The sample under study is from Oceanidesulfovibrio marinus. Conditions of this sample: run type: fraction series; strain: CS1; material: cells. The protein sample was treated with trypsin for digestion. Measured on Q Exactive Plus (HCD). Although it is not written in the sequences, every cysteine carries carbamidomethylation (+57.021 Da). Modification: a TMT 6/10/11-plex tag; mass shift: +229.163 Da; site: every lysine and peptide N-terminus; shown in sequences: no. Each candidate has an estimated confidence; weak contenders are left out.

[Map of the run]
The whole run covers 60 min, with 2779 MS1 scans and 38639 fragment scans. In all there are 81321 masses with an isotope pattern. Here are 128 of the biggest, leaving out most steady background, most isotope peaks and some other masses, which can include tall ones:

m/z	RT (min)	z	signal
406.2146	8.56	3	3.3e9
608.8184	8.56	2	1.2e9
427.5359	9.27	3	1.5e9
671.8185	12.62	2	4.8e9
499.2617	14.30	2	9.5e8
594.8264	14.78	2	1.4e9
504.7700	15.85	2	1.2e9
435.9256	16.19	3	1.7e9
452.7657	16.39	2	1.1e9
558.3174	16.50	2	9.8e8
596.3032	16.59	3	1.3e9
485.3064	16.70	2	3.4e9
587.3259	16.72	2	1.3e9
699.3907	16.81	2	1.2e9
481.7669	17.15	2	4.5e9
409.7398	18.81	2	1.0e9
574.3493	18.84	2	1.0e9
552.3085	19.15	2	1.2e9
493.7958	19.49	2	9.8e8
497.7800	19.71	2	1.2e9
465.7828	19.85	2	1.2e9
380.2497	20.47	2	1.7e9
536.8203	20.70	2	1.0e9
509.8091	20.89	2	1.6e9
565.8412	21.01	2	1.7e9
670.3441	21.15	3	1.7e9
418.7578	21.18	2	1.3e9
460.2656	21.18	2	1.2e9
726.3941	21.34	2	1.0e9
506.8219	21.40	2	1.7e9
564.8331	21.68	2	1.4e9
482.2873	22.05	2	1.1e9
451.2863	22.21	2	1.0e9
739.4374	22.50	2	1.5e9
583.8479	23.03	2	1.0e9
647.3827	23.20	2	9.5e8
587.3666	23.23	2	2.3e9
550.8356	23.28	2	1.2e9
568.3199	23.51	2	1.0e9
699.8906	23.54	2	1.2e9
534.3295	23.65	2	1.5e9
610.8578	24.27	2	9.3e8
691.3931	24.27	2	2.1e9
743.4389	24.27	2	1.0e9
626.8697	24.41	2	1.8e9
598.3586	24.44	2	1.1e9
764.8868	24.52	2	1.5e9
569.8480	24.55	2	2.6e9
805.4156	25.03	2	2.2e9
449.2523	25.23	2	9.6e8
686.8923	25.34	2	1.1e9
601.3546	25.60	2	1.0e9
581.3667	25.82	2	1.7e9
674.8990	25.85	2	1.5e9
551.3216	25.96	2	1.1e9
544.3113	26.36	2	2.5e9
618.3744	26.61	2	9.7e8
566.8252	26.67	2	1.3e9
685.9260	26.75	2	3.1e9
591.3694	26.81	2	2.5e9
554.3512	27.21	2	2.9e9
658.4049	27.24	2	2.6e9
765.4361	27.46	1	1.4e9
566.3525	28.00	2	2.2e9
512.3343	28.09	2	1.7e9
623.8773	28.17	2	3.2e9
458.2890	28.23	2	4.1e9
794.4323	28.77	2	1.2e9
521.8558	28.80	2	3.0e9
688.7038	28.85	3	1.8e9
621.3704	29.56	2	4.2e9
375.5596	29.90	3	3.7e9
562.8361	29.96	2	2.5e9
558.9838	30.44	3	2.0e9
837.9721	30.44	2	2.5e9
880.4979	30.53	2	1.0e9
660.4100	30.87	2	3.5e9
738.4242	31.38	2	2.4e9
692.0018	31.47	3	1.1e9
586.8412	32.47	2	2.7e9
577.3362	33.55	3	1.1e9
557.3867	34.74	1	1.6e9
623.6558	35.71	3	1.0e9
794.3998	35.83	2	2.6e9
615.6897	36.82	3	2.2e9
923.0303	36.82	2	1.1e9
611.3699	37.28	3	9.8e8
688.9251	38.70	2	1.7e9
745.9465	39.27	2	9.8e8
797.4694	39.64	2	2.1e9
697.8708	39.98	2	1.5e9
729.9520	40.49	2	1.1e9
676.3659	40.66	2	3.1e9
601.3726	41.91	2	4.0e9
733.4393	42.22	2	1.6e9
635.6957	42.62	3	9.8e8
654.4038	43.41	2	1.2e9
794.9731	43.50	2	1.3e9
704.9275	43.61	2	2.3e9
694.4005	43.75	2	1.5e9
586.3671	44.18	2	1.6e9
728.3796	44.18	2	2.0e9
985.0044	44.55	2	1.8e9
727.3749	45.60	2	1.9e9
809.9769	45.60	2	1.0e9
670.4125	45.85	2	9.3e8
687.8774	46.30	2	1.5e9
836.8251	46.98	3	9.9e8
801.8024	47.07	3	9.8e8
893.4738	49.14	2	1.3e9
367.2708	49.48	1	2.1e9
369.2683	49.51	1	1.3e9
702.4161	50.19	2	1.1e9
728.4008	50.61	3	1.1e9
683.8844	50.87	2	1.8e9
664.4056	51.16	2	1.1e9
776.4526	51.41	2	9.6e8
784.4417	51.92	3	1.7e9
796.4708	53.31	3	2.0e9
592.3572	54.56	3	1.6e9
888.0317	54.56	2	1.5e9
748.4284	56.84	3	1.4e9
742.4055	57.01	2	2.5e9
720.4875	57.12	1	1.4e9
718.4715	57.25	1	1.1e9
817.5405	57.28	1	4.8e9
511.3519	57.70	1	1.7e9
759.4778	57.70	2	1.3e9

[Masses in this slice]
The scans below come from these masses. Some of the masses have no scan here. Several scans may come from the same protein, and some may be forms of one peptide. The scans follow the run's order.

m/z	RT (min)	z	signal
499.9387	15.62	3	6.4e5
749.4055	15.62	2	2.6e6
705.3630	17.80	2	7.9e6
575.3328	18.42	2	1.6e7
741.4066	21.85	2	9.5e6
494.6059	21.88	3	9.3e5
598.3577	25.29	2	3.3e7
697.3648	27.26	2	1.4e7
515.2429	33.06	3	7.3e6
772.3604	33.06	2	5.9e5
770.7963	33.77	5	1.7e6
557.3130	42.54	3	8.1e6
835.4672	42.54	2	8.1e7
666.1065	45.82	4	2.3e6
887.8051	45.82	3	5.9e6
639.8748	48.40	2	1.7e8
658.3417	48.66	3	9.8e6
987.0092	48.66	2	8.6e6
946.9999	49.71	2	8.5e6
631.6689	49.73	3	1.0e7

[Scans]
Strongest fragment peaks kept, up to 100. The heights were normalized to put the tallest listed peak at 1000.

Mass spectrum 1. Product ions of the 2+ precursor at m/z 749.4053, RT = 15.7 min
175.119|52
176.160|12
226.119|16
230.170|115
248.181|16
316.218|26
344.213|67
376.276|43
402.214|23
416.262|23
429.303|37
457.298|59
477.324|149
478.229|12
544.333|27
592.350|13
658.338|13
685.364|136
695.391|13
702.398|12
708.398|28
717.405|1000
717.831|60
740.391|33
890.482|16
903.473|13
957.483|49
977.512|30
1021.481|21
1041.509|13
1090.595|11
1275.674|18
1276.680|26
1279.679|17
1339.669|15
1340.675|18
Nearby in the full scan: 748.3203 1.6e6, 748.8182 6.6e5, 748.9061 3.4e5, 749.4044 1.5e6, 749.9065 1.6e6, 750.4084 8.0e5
Peptide call: NISGTGM[+15.9949]DTK
How sure: very strong
From: DUF362 domain-containing protein (E8L03_05805, A0ABX6NE12)
Peak labels:
230.170 → intact tag
316.218 → a(1)+
344.213 → b(1)+
376.276 → y(1)+
429.303 → a(2)+
457.298 → b(2)+
477.324 → y(2)+
544.333 → b(3)+
592.350 → y(3)+
702.398 → b(5)+
717.405 → precursor-CH4SO++
740.391 → precursor-H2O++
890.482 → y(7)-CH4SO+
957.483 → b(8)-CH4SO+
977.512 → y(8)-CH4SO+
1021.481 → b(8)+
1041.509 → y(8)+
1090.595 → y(9)-CH4SO+

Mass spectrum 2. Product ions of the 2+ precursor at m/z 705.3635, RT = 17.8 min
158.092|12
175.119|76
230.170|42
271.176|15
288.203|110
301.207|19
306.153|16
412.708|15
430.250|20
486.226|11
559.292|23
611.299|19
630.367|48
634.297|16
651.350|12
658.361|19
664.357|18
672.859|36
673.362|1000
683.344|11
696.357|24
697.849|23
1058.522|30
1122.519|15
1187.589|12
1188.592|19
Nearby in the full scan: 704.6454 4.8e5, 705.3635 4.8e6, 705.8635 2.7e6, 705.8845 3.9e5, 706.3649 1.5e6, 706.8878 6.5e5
Peptide call: AEEVM[+15.9949]STELR
How sure: very strong
From: Uncharacterized protein (DQK91_00940, A0A6P1ZL64)
Peak labels:
158.092 → y(1)-NH3+
175.119 → y(1)+
230.170 → intact tag
271.176 → y(2)-NH3+
288.203 → y(2)+
301.207 → b(1)+
430.250 → b(2)+
559.292 → b(3)+
630.367 → a(4)+
658.361 → b(4)+
673.362 → precursor-CH4SO++
696.357 → precursor-H2O++
1058.522 → b(8)-CH4SO+
1122.519 → b(8)+

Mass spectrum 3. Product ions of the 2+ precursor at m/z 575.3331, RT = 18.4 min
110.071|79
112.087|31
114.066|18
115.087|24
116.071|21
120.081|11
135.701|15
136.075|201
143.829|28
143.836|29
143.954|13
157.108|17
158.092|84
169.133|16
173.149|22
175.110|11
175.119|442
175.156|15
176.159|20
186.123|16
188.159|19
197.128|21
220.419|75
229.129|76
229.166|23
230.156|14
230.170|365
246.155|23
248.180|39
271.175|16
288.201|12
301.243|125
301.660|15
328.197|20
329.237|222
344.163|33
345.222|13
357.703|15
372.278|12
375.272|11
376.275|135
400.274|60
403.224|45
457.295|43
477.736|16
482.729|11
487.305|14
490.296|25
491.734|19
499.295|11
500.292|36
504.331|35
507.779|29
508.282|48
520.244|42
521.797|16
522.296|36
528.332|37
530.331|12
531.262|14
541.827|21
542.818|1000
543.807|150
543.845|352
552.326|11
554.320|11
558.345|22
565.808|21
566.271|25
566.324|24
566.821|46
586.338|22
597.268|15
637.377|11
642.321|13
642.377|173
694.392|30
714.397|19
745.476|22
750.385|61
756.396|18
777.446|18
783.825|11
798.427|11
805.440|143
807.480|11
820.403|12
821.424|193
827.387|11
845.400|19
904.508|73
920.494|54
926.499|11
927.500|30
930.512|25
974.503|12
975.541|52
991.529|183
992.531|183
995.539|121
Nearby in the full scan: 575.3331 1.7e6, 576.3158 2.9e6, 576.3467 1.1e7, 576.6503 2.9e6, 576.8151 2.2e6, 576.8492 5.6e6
Peptide call: VAGANYVAR
How sure: very strong
From: 2-oxoacid:ferredoxin oxidoreductase subunit beta (DQK91_11440, A0A6P1ZIK0)
Peak labels:
112.087 → immonium R-NH3
136.075 → immonium Y
157.108 → y(1)-H2O+
158.092 → y(1)-NH3+
175.119 → y(1)+
229.129 → y(2)-NH3+
230.170 → intact tag
246.155 → y(2)+
301.243 → a(1)+
328.197 → y(3)-NH3+
329.237 → b(1)+
345.222 → y(3)+
372.278 → a(2)+
400.274 → b(2)+
457.295 → b(3)+
508.282 → y(4)+
528.332 → b(4)+
566.324 → precursor-H2O++
566.821 → precursor-NH3++
642.377 → b(5)+
750.385 → y(7)+
777.446 → a(6)+
805.440 → b(6)+
821.424 → y(8)+
904.508 → b(7)+
975.541 → b(8)+

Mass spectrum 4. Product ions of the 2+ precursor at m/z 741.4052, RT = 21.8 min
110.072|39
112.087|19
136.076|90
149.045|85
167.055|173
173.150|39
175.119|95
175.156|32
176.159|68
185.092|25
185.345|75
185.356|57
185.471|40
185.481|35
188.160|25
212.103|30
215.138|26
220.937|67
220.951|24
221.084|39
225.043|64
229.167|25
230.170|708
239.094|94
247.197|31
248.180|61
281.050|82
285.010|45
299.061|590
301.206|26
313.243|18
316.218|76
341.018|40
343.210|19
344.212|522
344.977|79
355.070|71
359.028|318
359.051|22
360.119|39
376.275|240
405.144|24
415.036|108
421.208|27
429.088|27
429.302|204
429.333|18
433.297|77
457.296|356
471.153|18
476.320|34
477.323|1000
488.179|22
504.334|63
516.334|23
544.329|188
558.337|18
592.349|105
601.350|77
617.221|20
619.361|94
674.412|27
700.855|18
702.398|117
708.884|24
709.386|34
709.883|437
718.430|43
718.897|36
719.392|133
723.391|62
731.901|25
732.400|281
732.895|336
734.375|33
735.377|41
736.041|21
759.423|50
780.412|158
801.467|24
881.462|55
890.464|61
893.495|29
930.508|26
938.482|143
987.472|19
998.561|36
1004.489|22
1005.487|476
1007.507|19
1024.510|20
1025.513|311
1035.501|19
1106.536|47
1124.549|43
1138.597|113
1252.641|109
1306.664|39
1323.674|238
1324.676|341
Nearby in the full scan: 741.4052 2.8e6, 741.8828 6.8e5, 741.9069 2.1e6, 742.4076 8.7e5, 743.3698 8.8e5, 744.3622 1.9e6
Compared with scan 1, the neutral mass is about 16.00 Da lighter. The peaks in common include that scan's b(1)+, b(2)+, b(3)+, b(5)+, y(1)+, y(2)+ and y(3)+. Shifted by that mass: that scan's b(8)+ to 1005.487, y(8)+ to 1025.513.
Peptide call: NISGTGMDTK
How sure: very strong
From: DUF362 domain-containing protein (E8L03_05805, A0ABX6NE12)
Peak labels:
230.170 → intact tag
316.218 → a(1)+
344.212 → b(1)+
376.275 → y(1)+
405.144 → int TGMD
429.302 → a(2)+
457.296 → b(2)+
477.323 → y(2)+
516.334 → a(3)+
544.329 → b(3)+
592.349 → y(3)+
601.350 → b(4)+
702.398 → b(5)+
723.391 → y(4)+
732.400 → precursor-H2O++
732.895 → precursor-NH3++
759.423 → b(6)+
780.412 → y(5)+
881.462 → y(6)+
890.464 → b(7)+
938.482 → y(7)+
987.472 → b(8)-H2O+
1005.487 → b(8)+
1007.507 → y(8)-H2O+
1025.513 → y(8)+
1106.536 → b(9)+
1138.597 → y(9)+

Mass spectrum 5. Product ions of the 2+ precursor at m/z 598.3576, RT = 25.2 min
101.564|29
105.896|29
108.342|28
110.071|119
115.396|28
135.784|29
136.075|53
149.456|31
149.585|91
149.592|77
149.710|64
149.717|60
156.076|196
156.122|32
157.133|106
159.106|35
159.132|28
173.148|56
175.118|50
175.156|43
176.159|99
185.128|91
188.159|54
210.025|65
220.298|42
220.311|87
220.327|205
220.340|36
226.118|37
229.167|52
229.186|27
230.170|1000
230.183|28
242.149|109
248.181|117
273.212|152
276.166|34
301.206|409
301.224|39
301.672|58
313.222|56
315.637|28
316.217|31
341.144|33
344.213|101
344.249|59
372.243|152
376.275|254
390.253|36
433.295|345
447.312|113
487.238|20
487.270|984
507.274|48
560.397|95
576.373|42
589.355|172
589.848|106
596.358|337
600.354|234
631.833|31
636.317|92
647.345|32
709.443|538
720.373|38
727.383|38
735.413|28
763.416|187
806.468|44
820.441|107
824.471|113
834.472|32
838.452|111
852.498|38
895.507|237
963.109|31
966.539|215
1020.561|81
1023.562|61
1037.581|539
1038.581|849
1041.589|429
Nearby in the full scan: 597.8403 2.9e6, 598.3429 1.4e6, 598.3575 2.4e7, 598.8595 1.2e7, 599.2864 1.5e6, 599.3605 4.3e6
Peptide call: AADLYGK
How sure: very strong
From: Uncharacterized protein (DQK91_00940, A0A6P1ZL64)
Peak labels:
136.075 → immonium Y
230.170 → intact tag
273.212 → a(1)+
301.206 → b(1)+
344.249 → a(2)+
372.243 → b(2)+
376.275 → y(1)+
433.295 → y(2)+
487.270 → b(3)+
589.355 → precursor-H2O++
589.848 → precursor-NH3++
596.358 → y(3)+
600.354 → b(4)+
709.443 → y(4)+
763.416 → b(5)+
820.441 → b(6)+
824.471 → y(5)+
895.507 → y(6)+

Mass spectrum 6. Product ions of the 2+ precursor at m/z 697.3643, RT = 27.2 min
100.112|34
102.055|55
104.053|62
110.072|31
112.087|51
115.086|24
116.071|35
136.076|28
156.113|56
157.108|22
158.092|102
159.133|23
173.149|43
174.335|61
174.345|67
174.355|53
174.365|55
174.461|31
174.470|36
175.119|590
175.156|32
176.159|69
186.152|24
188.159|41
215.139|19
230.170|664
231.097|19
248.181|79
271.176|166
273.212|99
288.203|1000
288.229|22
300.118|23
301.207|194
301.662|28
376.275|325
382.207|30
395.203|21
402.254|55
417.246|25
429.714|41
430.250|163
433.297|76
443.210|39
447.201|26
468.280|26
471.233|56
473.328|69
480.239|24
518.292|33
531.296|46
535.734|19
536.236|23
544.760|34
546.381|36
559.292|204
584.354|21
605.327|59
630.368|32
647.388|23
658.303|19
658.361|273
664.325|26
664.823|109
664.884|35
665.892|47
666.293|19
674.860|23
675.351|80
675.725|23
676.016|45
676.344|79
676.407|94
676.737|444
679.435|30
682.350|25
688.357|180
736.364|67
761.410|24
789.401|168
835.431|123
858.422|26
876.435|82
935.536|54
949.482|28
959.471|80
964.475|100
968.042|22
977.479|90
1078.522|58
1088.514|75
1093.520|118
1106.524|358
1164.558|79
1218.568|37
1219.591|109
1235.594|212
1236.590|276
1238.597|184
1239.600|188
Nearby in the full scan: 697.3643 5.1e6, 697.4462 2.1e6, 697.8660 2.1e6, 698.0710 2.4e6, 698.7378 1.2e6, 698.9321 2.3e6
Relative to scan 2, the neutral mass is about 16.00 Da lighter. The peaks in common include that scan's b(1)+, b(2)+, b(3)+, b(4)+, y(1)+ and y(2)+. Shifted by that mass: that scan's b(8)+ to 1106.524.
Peptide call: AEEVMSTELR
How sure: very strong
From: Uncharacterized protein (DQK91_00940, A0A6P1ZL64)
Peak labels:
102.055 → immonium E
104.053 → immonium M
112.087 → immonium R-NH3
157.108 → y(1)-H2O+
158.092 → y(1)-NH3+
175.119 → y(1)+
230.170 → intact tag
231.097 → int TE
271.176 → y(2)-NH3+
273.212 → a(1)+
288.203 → y(2)+
301.207 → b(1)+
402.254 → a(2)+
417.246 → y(3)+
430.250 → b(2)+
518.292 → y(4)+
531.296 → a(3)+
559.292 → b(3)+
605.327 → y(5)+
630.368 → a(4)+
658.361 → b(4)+
688.357 → precursor-H2O++
736.364 → y(6)+
761.410 → a(5)+
789.401 → b(5)+
835.431 → y(7)+
858.422 → b(6)-H2O+
876.435 → b(6)+
949.482 → a(7)+
959.471 → b(7)-H2O+
964.475 → y(8)+
977.479 → b(7)+
1078.522 → a(8)+
1088.514 → b(8)-H2O+
1093.520 → y(9)+
1106.524 → b(8)+

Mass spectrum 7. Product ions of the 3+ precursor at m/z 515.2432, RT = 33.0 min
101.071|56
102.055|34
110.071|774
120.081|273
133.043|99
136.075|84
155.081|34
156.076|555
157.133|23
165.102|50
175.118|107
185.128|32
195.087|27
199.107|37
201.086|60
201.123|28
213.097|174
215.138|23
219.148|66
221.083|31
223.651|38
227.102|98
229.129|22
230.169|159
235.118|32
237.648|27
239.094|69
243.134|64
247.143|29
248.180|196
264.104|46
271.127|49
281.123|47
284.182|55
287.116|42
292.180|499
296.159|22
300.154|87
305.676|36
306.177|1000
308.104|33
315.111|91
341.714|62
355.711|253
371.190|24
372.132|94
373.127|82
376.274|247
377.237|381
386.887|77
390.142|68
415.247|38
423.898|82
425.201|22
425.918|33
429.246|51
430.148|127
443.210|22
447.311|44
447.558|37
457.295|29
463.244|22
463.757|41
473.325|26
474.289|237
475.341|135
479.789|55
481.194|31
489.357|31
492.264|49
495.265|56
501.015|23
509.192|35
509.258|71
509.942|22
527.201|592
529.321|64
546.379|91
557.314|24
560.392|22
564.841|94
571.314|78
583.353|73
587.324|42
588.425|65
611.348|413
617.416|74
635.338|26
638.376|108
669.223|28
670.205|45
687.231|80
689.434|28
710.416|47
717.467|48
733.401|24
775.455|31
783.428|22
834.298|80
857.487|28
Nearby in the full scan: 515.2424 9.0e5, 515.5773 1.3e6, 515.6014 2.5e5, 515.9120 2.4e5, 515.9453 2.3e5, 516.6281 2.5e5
Peptide call: FPHVFCPGCGH
How sure: very strong
From: 2-oxoacid:ferredoxin oxidoreductase subunit beta (DQK91_11440, A0A6P1ZIK0)
Peak labels:
110.071 → immonium H
120.081 → immonium F
133.043 → immonium C(cam)
155.081 → int PG
156.076 → y(1)+
195.087 → y(2)-H2O+
213.097 → y(2)+
219.148 → int VF-CO
230.169 → intact tag
235.118 → int PH
247.143 → int VF
264.104 → y(5)++
306.177 → b(3)++
308.104 → int FC
315.111 → int CPG
355.711 → b(4)++
372.132 → int PGCG
373.127 → y(3)+
377.237 → b(1)+
429.246 → b(5)++
430.148 → y(4)+
474.289 → b(2)+
509.258 → b(6)++
527.201 → y(5)+
583.353 → a(3)+
611.348 → b(3)+
687.231 → y(6)+
710.416 → b(4)+
834.298 → y(7)+
857.487 → b(5)+

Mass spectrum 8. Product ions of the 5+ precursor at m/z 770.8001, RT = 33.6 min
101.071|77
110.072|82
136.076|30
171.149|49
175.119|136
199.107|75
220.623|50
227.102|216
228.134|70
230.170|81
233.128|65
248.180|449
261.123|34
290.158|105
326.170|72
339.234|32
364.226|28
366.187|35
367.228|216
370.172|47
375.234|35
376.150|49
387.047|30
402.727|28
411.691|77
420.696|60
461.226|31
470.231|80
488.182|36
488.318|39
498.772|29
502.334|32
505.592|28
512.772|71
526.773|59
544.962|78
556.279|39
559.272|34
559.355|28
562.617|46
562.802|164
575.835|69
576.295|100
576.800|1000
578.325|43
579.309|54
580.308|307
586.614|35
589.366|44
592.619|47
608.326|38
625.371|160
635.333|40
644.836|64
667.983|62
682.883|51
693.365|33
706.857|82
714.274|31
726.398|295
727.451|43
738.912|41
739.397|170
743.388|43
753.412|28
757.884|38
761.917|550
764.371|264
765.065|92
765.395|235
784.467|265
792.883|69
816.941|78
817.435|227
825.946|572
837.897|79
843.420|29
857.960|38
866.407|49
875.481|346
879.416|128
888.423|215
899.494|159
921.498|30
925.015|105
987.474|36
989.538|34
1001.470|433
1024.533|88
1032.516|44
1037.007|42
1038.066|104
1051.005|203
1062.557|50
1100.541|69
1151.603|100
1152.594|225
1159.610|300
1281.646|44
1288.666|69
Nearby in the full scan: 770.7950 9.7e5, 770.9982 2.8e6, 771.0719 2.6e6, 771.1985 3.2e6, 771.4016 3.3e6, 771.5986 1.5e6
Peptide call: no confident match

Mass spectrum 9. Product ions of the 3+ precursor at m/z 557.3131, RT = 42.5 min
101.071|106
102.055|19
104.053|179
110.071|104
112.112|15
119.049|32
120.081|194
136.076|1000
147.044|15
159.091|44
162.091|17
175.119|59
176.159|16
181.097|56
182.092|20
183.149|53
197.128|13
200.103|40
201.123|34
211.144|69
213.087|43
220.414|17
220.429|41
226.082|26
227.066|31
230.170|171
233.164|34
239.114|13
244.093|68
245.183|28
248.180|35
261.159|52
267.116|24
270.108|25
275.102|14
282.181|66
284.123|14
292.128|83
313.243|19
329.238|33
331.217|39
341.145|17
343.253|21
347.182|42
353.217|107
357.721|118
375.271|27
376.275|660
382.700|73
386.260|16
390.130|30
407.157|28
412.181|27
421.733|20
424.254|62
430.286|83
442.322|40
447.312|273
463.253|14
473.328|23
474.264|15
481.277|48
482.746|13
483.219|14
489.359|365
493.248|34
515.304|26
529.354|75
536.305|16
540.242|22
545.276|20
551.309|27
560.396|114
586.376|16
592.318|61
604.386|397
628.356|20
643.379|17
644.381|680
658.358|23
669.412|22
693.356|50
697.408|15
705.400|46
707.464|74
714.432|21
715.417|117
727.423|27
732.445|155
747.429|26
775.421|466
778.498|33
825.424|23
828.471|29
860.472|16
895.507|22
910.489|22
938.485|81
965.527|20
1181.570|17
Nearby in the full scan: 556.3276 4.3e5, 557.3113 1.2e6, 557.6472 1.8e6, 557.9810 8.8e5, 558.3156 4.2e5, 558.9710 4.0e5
Peptide call: TVVDMYQDLK
How sure: very strong
From: 2-oxoacid:ferredoxin oxidoreductase subunit beta (DQK91_11440, A0A6P1ZIK0)
Peak labels:
101.071 → immonium Q
104.053 → immonium M
136.076 → immonium Y
230.170 → intact tag
244.093 → int QD
245.183 → y(2)++
292.128 → int YQ
331.217 → b(1)+
357.721 → y(4)-H2O++
376.275 → y(1)+
407.157 → int YQD
430.286 → b(2)+
489.359 → y(2)+
529.354 → b(3)+
551.309 → precursor-H2O+++
586.376 → y(3)-H2O+
604.386 → y(3)+
644.381 → b(4)+
714.432 → y(4)-H2O+
715.417 → y(4)-NH3+
732.445 → y(4)+
747.429 → a(5)+
775.421 → b(5)+
895.507 → y(5)+
910.489 → a(6)+
938.485 → b(6)+
1181.570 → b(8)+

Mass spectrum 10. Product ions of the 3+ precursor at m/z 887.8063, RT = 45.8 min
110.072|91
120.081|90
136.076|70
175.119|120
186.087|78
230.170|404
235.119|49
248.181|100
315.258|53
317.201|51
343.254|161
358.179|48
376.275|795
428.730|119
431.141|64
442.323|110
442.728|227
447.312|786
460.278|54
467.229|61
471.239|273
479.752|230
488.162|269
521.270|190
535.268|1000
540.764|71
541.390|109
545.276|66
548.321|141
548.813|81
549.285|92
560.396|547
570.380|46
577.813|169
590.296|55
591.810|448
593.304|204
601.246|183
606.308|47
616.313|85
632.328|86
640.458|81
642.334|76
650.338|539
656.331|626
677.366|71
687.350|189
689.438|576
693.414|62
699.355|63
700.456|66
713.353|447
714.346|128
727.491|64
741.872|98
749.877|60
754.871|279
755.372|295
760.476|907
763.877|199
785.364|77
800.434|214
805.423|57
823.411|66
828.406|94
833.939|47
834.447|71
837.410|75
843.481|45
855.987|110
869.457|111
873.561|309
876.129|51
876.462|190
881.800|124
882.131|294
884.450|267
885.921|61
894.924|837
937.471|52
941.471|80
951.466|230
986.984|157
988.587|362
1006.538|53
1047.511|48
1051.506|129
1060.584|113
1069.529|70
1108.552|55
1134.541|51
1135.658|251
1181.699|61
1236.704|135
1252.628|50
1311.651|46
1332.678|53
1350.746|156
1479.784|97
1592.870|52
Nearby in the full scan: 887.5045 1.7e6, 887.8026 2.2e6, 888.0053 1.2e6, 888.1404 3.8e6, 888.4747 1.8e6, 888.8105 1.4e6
Peptide call: SMTTPHGQLENTFDIAELAK
How sure: very strong
From: 2-oxoacid:ferredoxin oxidoreductase subunit beta (DQK91_11440, A0A6P1ZIK0)
Peak labels:
110.072 → immonium H
120.081 → immonium F
186.087 → int GQ
230.170 → intact tag
235.119 → int PH
317.201 → b(1)+
376.275 → y(1)+
442.728 → b(6)++
447.312 → y(2)+
471.239 → b(7)++
535.268 → b(8)++
549.285 → b(3)+
560.396 → y(3)+
591.810 → b(9)++
632.328 → b(4)-H2O+
650.338 → b(4)+
656.331 → b(10)++
689.438 → y(4)+
713.353 → b(11)++
754.871 → b(12)-H2O++
755.372 → b(12)-H2O++ 13C
760.476 → y(5)+
763.877 → b(12)++
828.406 → b(13)-H2O++
837.410 → b(13)++
873.561 → y(6)+
881.800 → precursor-H2O+++
882.131 → precursor-NH3+++
884.450 → b(6)+
885.921 → b(14)-H2O++
894.924 → b(14)++
941.471 → b(7)+
951.466 → b(15)++
986.984 → b(16)++
988.587 → y(7)+
1006.538 → y(16)++
1051.506 → b(17)++
1069.529 → b(8)+
1135.658 → y(8)+
1236.704 → y(9)+
1311.651 → b(10)+
1350.746 → y(10)+
1479.784 → y(11)+
1592.870 → y(12)+
Probable second peptide in the scan: LVVVSPIEDSPAYR (2+), giving y(1)+ 175.119, b(2)+ 442.323, b(3)+ 541.390, y(5)+ 593.304, b(4)+ 640.458, b(5)+ 727.491, y(9)+ 1047.511, y(10)+ 1134.541, b(9)+ 1181.699, y(12)+ 1332.678

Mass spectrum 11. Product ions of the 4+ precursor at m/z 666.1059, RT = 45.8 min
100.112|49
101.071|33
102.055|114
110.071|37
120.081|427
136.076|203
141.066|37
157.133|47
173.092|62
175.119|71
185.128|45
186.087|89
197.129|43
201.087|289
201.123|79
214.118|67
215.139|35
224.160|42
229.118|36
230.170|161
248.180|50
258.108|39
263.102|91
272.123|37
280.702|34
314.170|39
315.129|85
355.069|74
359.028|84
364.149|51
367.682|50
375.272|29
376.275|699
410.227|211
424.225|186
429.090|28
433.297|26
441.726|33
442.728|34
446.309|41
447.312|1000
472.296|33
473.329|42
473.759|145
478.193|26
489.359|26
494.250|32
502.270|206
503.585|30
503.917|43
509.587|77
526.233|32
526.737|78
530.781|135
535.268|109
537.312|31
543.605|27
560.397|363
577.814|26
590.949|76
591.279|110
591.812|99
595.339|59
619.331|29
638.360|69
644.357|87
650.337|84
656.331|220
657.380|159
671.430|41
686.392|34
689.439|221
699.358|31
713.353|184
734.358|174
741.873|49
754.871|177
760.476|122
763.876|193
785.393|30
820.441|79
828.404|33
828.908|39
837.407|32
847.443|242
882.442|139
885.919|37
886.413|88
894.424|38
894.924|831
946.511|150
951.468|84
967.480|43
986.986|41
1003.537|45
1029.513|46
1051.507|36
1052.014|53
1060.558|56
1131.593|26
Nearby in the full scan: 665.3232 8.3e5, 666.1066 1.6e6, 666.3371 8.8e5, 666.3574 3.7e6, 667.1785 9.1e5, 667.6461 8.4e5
Same neutral mass as scan 10, in a different charge state and at about the same time. Shared peaks include that scan's b(15)++, b(16)++, b(17)++, y(1)+, y(2)+, y(3)+, y(4)+ and y(5)+.
Peptide call: SMTTPHGQLENTFDIAELAK
How sure: very strong
From: 2-oxoacid:ferredoxin oxidoreductase subunit beta (DQK91_11440, A0A6P1ZIK0)
Peak labels:
101.071 → immonium Q
102.055 → immonium E
110.071 → immonium H
120.081 → immonium F
157.133 → int IA-CO
173.092 → int AE-CO
185.128 → int IA
186.087 → int GQ
201.087 → int AE
201.123 → int DI-CO
224.160 → y(2)++
229.118 → int DI
230.170 → intact tag
263.102 → int FD
280.702 → y(3)++
314.170 → int IAE
364.149 → int TFD
376.275 → y(1)+
442.728 → b(6)++
447.312 → y(2)+
478.193 → int NTFD
535.268 → b(8)++
560.397 → y(3)+
591.812 → b(9)++
650.337 → b(4)+
656.331 → b(10)++
671.430 → y(4)-H2O+
689.439 → y(4)+
713.353 → b(11)++
754.871 → b(12)-H2O++
760.476 → y(5)+
763.876 → b(12)++
828.404 → b(13)-H2O++
828.908 → b(13)-H2O++ 13C
837.407 → b(13)++
885.919 → b(14)-H2O++
886.413 → b(14)-NH3++
894.924 → b(14)++
951.468 → b(15)++
986.986 → b(16)++
1051.507 → b(17)++
1052.014 → b(17)++ 13C

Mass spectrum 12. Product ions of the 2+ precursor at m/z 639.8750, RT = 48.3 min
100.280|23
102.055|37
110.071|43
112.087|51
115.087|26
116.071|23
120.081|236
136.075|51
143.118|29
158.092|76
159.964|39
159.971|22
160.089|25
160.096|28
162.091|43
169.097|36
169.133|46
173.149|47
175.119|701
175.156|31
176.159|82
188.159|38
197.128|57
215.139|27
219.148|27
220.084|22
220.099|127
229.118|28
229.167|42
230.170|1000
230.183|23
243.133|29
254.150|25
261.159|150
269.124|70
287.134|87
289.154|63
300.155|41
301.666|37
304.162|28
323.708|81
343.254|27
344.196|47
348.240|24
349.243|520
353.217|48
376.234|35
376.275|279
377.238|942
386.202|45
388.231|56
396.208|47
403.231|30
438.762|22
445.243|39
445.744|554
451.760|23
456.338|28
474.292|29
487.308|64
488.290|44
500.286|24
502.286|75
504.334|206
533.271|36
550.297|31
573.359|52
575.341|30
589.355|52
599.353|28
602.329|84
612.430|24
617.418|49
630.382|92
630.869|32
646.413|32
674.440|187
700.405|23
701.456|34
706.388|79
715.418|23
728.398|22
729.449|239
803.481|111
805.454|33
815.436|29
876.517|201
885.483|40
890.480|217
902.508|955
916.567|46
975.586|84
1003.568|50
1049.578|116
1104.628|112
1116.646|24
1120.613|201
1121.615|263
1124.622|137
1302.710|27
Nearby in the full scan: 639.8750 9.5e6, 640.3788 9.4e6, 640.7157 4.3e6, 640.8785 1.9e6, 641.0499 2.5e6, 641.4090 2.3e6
Peptide call: FPVGVFVER
How sure: very strong
From: 2-oxoacid:ferredoxin oxidoreductase subunit beta (DQK91_11440, A0A6P1ZIK0)
Peak labels:
102.055 → immonium E
112.087 → immonium R-NH3
120.081 → immonium F
158.092 → y(1)-NH3+
169.133 → int PV-CO
175.119 → y(1)+
197.128 → int PV
229.118 → int VE
230.170 → intact tag
254.150 → int PVG
287.134 → y(2)-NH3+
304.162 → y(2)+
349.243 → a(1)+
353.217 → int PVGV
377.238 → b(1)+
386.202 → y(3)-NH3+
403.231 → y(3)+
451.760 → y(8)++
474.292 → b(2)+
500.286 → int PVGVF
533.271 → y(4)-NH3+
550.297 → y(4)+
573.359 → b(3)+
599.353 → int PVGVFV
630.382 → b(4)+
630.869 → precursor-H2O++
701.456 → a(5)+
706.388 → y(6)+
729.449 → b(5)+
805.454 → y(7)+
876.517 → b(6)+
885.483 → y(8)-NH3+
902.508 → y(8)+
975.586 → b(7)+
1104.628 → b(8)+

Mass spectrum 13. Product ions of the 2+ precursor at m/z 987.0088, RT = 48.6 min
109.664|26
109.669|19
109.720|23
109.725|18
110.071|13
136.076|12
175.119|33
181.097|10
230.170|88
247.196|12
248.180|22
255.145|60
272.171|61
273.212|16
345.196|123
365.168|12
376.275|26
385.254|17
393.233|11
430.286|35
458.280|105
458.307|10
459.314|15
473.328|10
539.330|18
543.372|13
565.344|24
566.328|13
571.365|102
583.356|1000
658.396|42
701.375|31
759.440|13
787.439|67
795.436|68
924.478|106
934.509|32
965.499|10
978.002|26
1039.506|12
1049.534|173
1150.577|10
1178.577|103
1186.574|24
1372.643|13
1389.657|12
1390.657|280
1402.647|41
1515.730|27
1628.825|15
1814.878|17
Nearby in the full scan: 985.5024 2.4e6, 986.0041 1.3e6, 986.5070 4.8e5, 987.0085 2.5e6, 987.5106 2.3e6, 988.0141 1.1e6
Peptide call: DILSEFDEPDPTLPR
How sure: very strong
From: DUF362 domain-containing protein (E8L03_05805, A0ABX6NE12)
Peak labels:
175.119 → y(1)+
230.170 → intact tag
255.145 → y(2)-NH3+
272.171 → y(2)+
345.196 → b(1)+
385.254 → y(3)+
430.286 → a(2)+
458.280 → b(2)+
543.372 → a(3)+
565.344 → y(5)-H2O+
566.328 → y(5)-NH3+
571.365 → b(3)+
583.356 → y(5)+
658.396 → b(4)+
759.440 → a(5)+
787.439 → b(5)+
795.436 → y(7)+
924.478 → y(8)+
934.509 → b(6)+
978.002 → precursor-H2O++
1039.506 → y(9)+
1049.534 → b(7)+
1150.577 → a(8)+
1178.577 → b(8)+
1186.574 → y(10)+
1372.643 → b(10)-H2O+
1390.657 → b(10)+
1402.647 → y(12)+
1515.730 → y(13)+
1628.825 → y(14)+

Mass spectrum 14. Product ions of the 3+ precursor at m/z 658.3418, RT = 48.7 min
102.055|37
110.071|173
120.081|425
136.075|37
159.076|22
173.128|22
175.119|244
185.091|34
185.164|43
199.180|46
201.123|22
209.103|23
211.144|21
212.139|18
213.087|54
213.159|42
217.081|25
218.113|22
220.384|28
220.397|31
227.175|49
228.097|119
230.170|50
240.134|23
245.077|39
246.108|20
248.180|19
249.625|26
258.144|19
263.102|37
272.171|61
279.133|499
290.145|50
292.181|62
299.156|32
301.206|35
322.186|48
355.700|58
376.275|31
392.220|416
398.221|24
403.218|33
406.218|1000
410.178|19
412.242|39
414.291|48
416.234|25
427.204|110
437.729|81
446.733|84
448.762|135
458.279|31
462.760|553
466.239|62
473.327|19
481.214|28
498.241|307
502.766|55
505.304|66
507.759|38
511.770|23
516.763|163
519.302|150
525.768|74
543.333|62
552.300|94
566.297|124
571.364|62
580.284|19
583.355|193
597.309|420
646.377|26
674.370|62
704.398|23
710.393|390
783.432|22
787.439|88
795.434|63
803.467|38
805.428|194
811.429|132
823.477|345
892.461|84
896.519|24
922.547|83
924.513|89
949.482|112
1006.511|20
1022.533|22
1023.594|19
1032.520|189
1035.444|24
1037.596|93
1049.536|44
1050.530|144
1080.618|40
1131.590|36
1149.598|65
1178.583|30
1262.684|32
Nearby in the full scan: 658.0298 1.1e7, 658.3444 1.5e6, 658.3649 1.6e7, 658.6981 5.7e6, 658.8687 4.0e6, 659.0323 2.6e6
The same neutral mass as scan 13, at another charge and at about the same time. Shared peaks include that scan's b(3)+, b(5)+, b(7)+, b(8)+, y(1)+, y(2)+, y(5)+ and y(7)+.
Peptide call: DILSEFDEPDPTLPR
How sure: strong
From: DUF362 domain-containing protein (E8L03_05805, A0ABX6NE12)
Peak labels:
102.055 → immonium E
120.081 → immonium F
175.119 → y(1)+
230.170 → intact tag
272.171 → y(2)+
292.181 → y(5)++
398.221 → y(7)++
458.279 → b(2)+
571.364 → b(3)+
583.355 → y(5)+
787.439 → b(5)+
795.434 → y(7)+
1049.536 → b(7)+
1178.583 → b(8)+

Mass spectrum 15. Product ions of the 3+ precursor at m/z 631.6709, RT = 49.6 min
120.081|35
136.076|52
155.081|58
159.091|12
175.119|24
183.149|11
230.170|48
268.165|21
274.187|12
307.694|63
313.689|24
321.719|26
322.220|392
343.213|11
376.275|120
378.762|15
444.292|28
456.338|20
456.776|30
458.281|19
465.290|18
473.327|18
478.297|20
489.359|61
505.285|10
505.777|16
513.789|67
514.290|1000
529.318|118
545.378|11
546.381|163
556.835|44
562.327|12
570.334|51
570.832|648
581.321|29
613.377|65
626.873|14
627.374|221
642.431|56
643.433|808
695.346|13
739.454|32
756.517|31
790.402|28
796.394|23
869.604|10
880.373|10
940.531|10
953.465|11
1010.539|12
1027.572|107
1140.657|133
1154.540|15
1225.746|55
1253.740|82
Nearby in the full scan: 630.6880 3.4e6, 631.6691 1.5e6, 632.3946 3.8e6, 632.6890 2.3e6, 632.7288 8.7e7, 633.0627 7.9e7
Peptide call: DLAPLGGSYCWGIVR
How sure: strong
From: Uncharacterized protein (DQK91_00940, A0A6P1ZL64)
Peak labels:
136.076 → immonium Y
159.091 → immonium W
175.119 → y(1)+
230.170 → intact tag
274.187 → y(2)+
444.292 → y(4)+
458.281 → b(2)+
529.318 → b(3)+
739.454 → b(5)+
790.402 → y(6)+
940.531 → b(8)+
953.465 → y(7)+
1154.540 → y(10)+

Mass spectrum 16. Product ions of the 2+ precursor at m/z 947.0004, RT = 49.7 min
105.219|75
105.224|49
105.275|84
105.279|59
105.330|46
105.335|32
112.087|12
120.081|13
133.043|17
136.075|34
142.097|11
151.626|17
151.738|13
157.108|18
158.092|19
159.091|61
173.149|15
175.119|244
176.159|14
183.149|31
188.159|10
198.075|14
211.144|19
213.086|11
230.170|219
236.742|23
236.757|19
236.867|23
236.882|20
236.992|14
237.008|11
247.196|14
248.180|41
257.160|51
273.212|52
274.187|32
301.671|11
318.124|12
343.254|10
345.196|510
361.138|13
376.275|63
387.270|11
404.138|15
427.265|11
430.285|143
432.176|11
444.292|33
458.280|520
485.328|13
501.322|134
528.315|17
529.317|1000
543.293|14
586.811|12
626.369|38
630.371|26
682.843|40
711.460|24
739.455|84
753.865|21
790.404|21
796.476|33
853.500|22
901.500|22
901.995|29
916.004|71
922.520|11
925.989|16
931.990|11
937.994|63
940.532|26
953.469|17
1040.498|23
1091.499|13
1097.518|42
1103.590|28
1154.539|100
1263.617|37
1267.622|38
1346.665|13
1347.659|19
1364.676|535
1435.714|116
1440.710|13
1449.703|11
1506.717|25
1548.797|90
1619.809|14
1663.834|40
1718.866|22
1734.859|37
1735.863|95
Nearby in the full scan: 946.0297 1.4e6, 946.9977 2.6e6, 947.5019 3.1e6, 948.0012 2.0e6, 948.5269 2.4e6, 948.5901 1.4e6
The same neutral mass as scan 15, in a different charge state and at about the same time. The peaks in common include scan 15's b(5)+, b(8)+, y(1)+, y(2)+, y(4)+, y(6)+, y(7)+ and y(10)+.
Peptide call: DLAPLGGSYCWGIVR
How sure: very strong
From: Uncharacterized protein (DQK91_00940, A0A6P1ZL64)
Peak labels:
112.087 → immonium R-NH3
133.043 → immonium C(cam)
136.075 → immonium Y
157.108 → y(1)-H2O+
158.092 → y(1)-NH3+
159.091 → immonium W
175.119 → y(1)+
183.149 → int PL-CO
211.144 → int PL
230.170 → intact tag
257.160 → y(2)-NH3+
274.187 → y(2)+
345.196 → b(1)+
387.270 → y(3)+
404.138 → int CWG
427.265 → y(4)-NH3+
430.285 → a(2)+
444.292 → y(4)+
458.280 → b(2)+
501.322 → a(3)+
529.317 → b(3)+
626.369 → b(4)+
630.371 → y(5)+
682.843 → y(12)++
711.460 → a(5)+
739.455 → b(5)+
790.404 → y(6)+
796.476 → b(6)+
853.500 → b(7)+
922.520 → b(8)-H2O+
937.994 → precursor-H2O++
940.532 → b(8)+
953.469 → y(7)+
1040.498 → y(8)+
1097.518 → y(9)+
1103.590 → b(9)+
1154.539 → y(10)+
1263.617 → b(10)+
1267.622 → y(11)+
1346.665 → y(12)-H2O+
1347.659 → y(12)-NH3+
1364.676 → y(12)+
1435.714 → y(13)+
1449.703 → b(11)+
1506.717 → b(12)+
1548.797 → y(14)+
1619.809 → b(13)+
1718.866 → b(14)+

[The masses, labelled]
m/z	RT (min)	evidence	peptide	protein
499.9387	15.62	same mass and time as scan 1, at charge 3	NISGTGM[+15.9949]DTK	DUF362 domain-containing protein (A0ABX6NE12)
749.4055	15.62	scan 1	NISGTGM[+15.9949]DTK	DUF362 domain-containing protein (A0ABX6NE12)
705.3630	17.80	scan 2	AEEVM[+15.9949]STELR	Uncharacterized protein (A0A6P1ZL64)
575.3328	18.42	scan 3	VAGANYVAR	2-oxoacid:ferredoxin oxidoreductase subunit beta (A0A6P1ZIK0)
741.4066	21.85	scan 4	NISGTGMDTK	DUF362 domain-containing protein (A0ABX6NE12)
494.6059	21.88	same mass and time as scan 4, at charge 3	NISGTGMDTK	DUF362 domain-containing protein (A0ABX6NE12)
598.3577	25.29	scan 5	AADLYGK	Uncharacterized protein (A0A6P1ZL64)
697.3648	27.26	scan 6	AEEVMSTELR	Uncharacterized protein (A0A6P1ZL64)
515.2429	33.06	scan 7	FPHVFCPGCGH	2-oxoacid:ferredoxin oxidoreductase subunit beta (A0A6P1ZIK0)
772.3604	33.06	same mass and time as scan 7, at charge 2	FPHVFCPGCGH	2-oxoacid:ferredoxin oxidoreductase subunit beta (A0A6P1ZIK0)
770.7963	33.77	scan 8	unknown	-
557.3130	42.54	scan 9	TVVDMYQDLK	2-oxoacid:ferredoxin oxidoreductase subunit beta (A0A6P1ZIK0)
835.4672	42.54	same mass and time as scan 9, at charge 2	TVVDMYQDLK	2-oxoacid:ferredoxin oxidoreductase subunit beta (A0A6P1ZIK0)
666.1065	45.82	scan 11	SMTTPHGQLENTFDIAELAK	2-oxoacid:ferredoxin oxidoreductase subunit beta (A0A6P1ZIK0)
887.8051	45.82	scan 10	SMTTPHGQLENTFDIAELAK	2-oxoacid:ferredoxin oxidoreductase subunit beta (A0A6P1ZIK0)
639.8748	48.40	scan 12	FPVGVFVER	2-oxoacid:ferredoxin oxidoreductase subunit beta (A0A6P1ZIK0)
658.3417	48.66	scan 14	DILSEFDEPDPTLPR	DUF362 domain-containing protein (A0ABX6NE12)
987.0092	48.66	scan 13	DILSEFDEPDPTLPR	DUF362 domain-containing protein (A0ABX6NE12)
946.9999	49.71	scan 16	DLAPLGGSYCWGIVR	Uncharacterized protein (A0A6P1ZL64)
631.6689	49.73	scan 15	DLAPLGGSYCWGIVR	Uncharacterized protein (A0A6P1ZL64)

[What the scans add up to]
- Scans 1, 4, 13 and 14: 2 peptides of DUF362 domain-containing protein (E8L03_05805, A0ABX6NE12). These scans cover residues 275-284 and 291-305 of its 438 residues.
- Scans 2, 5, 6, 15 and 16: 3 peptides of Uncharacterized protein (DQK91_00940, A0A6P1ZL64). These scans cover residues 63-69 and 75-99 of its 184 residues.
- Scans 3, 7, 9, 10, 11 and 12: 5 peptides of 2-oxoacid:ferredoxin oxidoreductase subunit beta (DQK91_11440, A0A6P1ZIK0). These scans cover residues 18-28, 147-175, 218-227 and 248-256 of its 279 residues.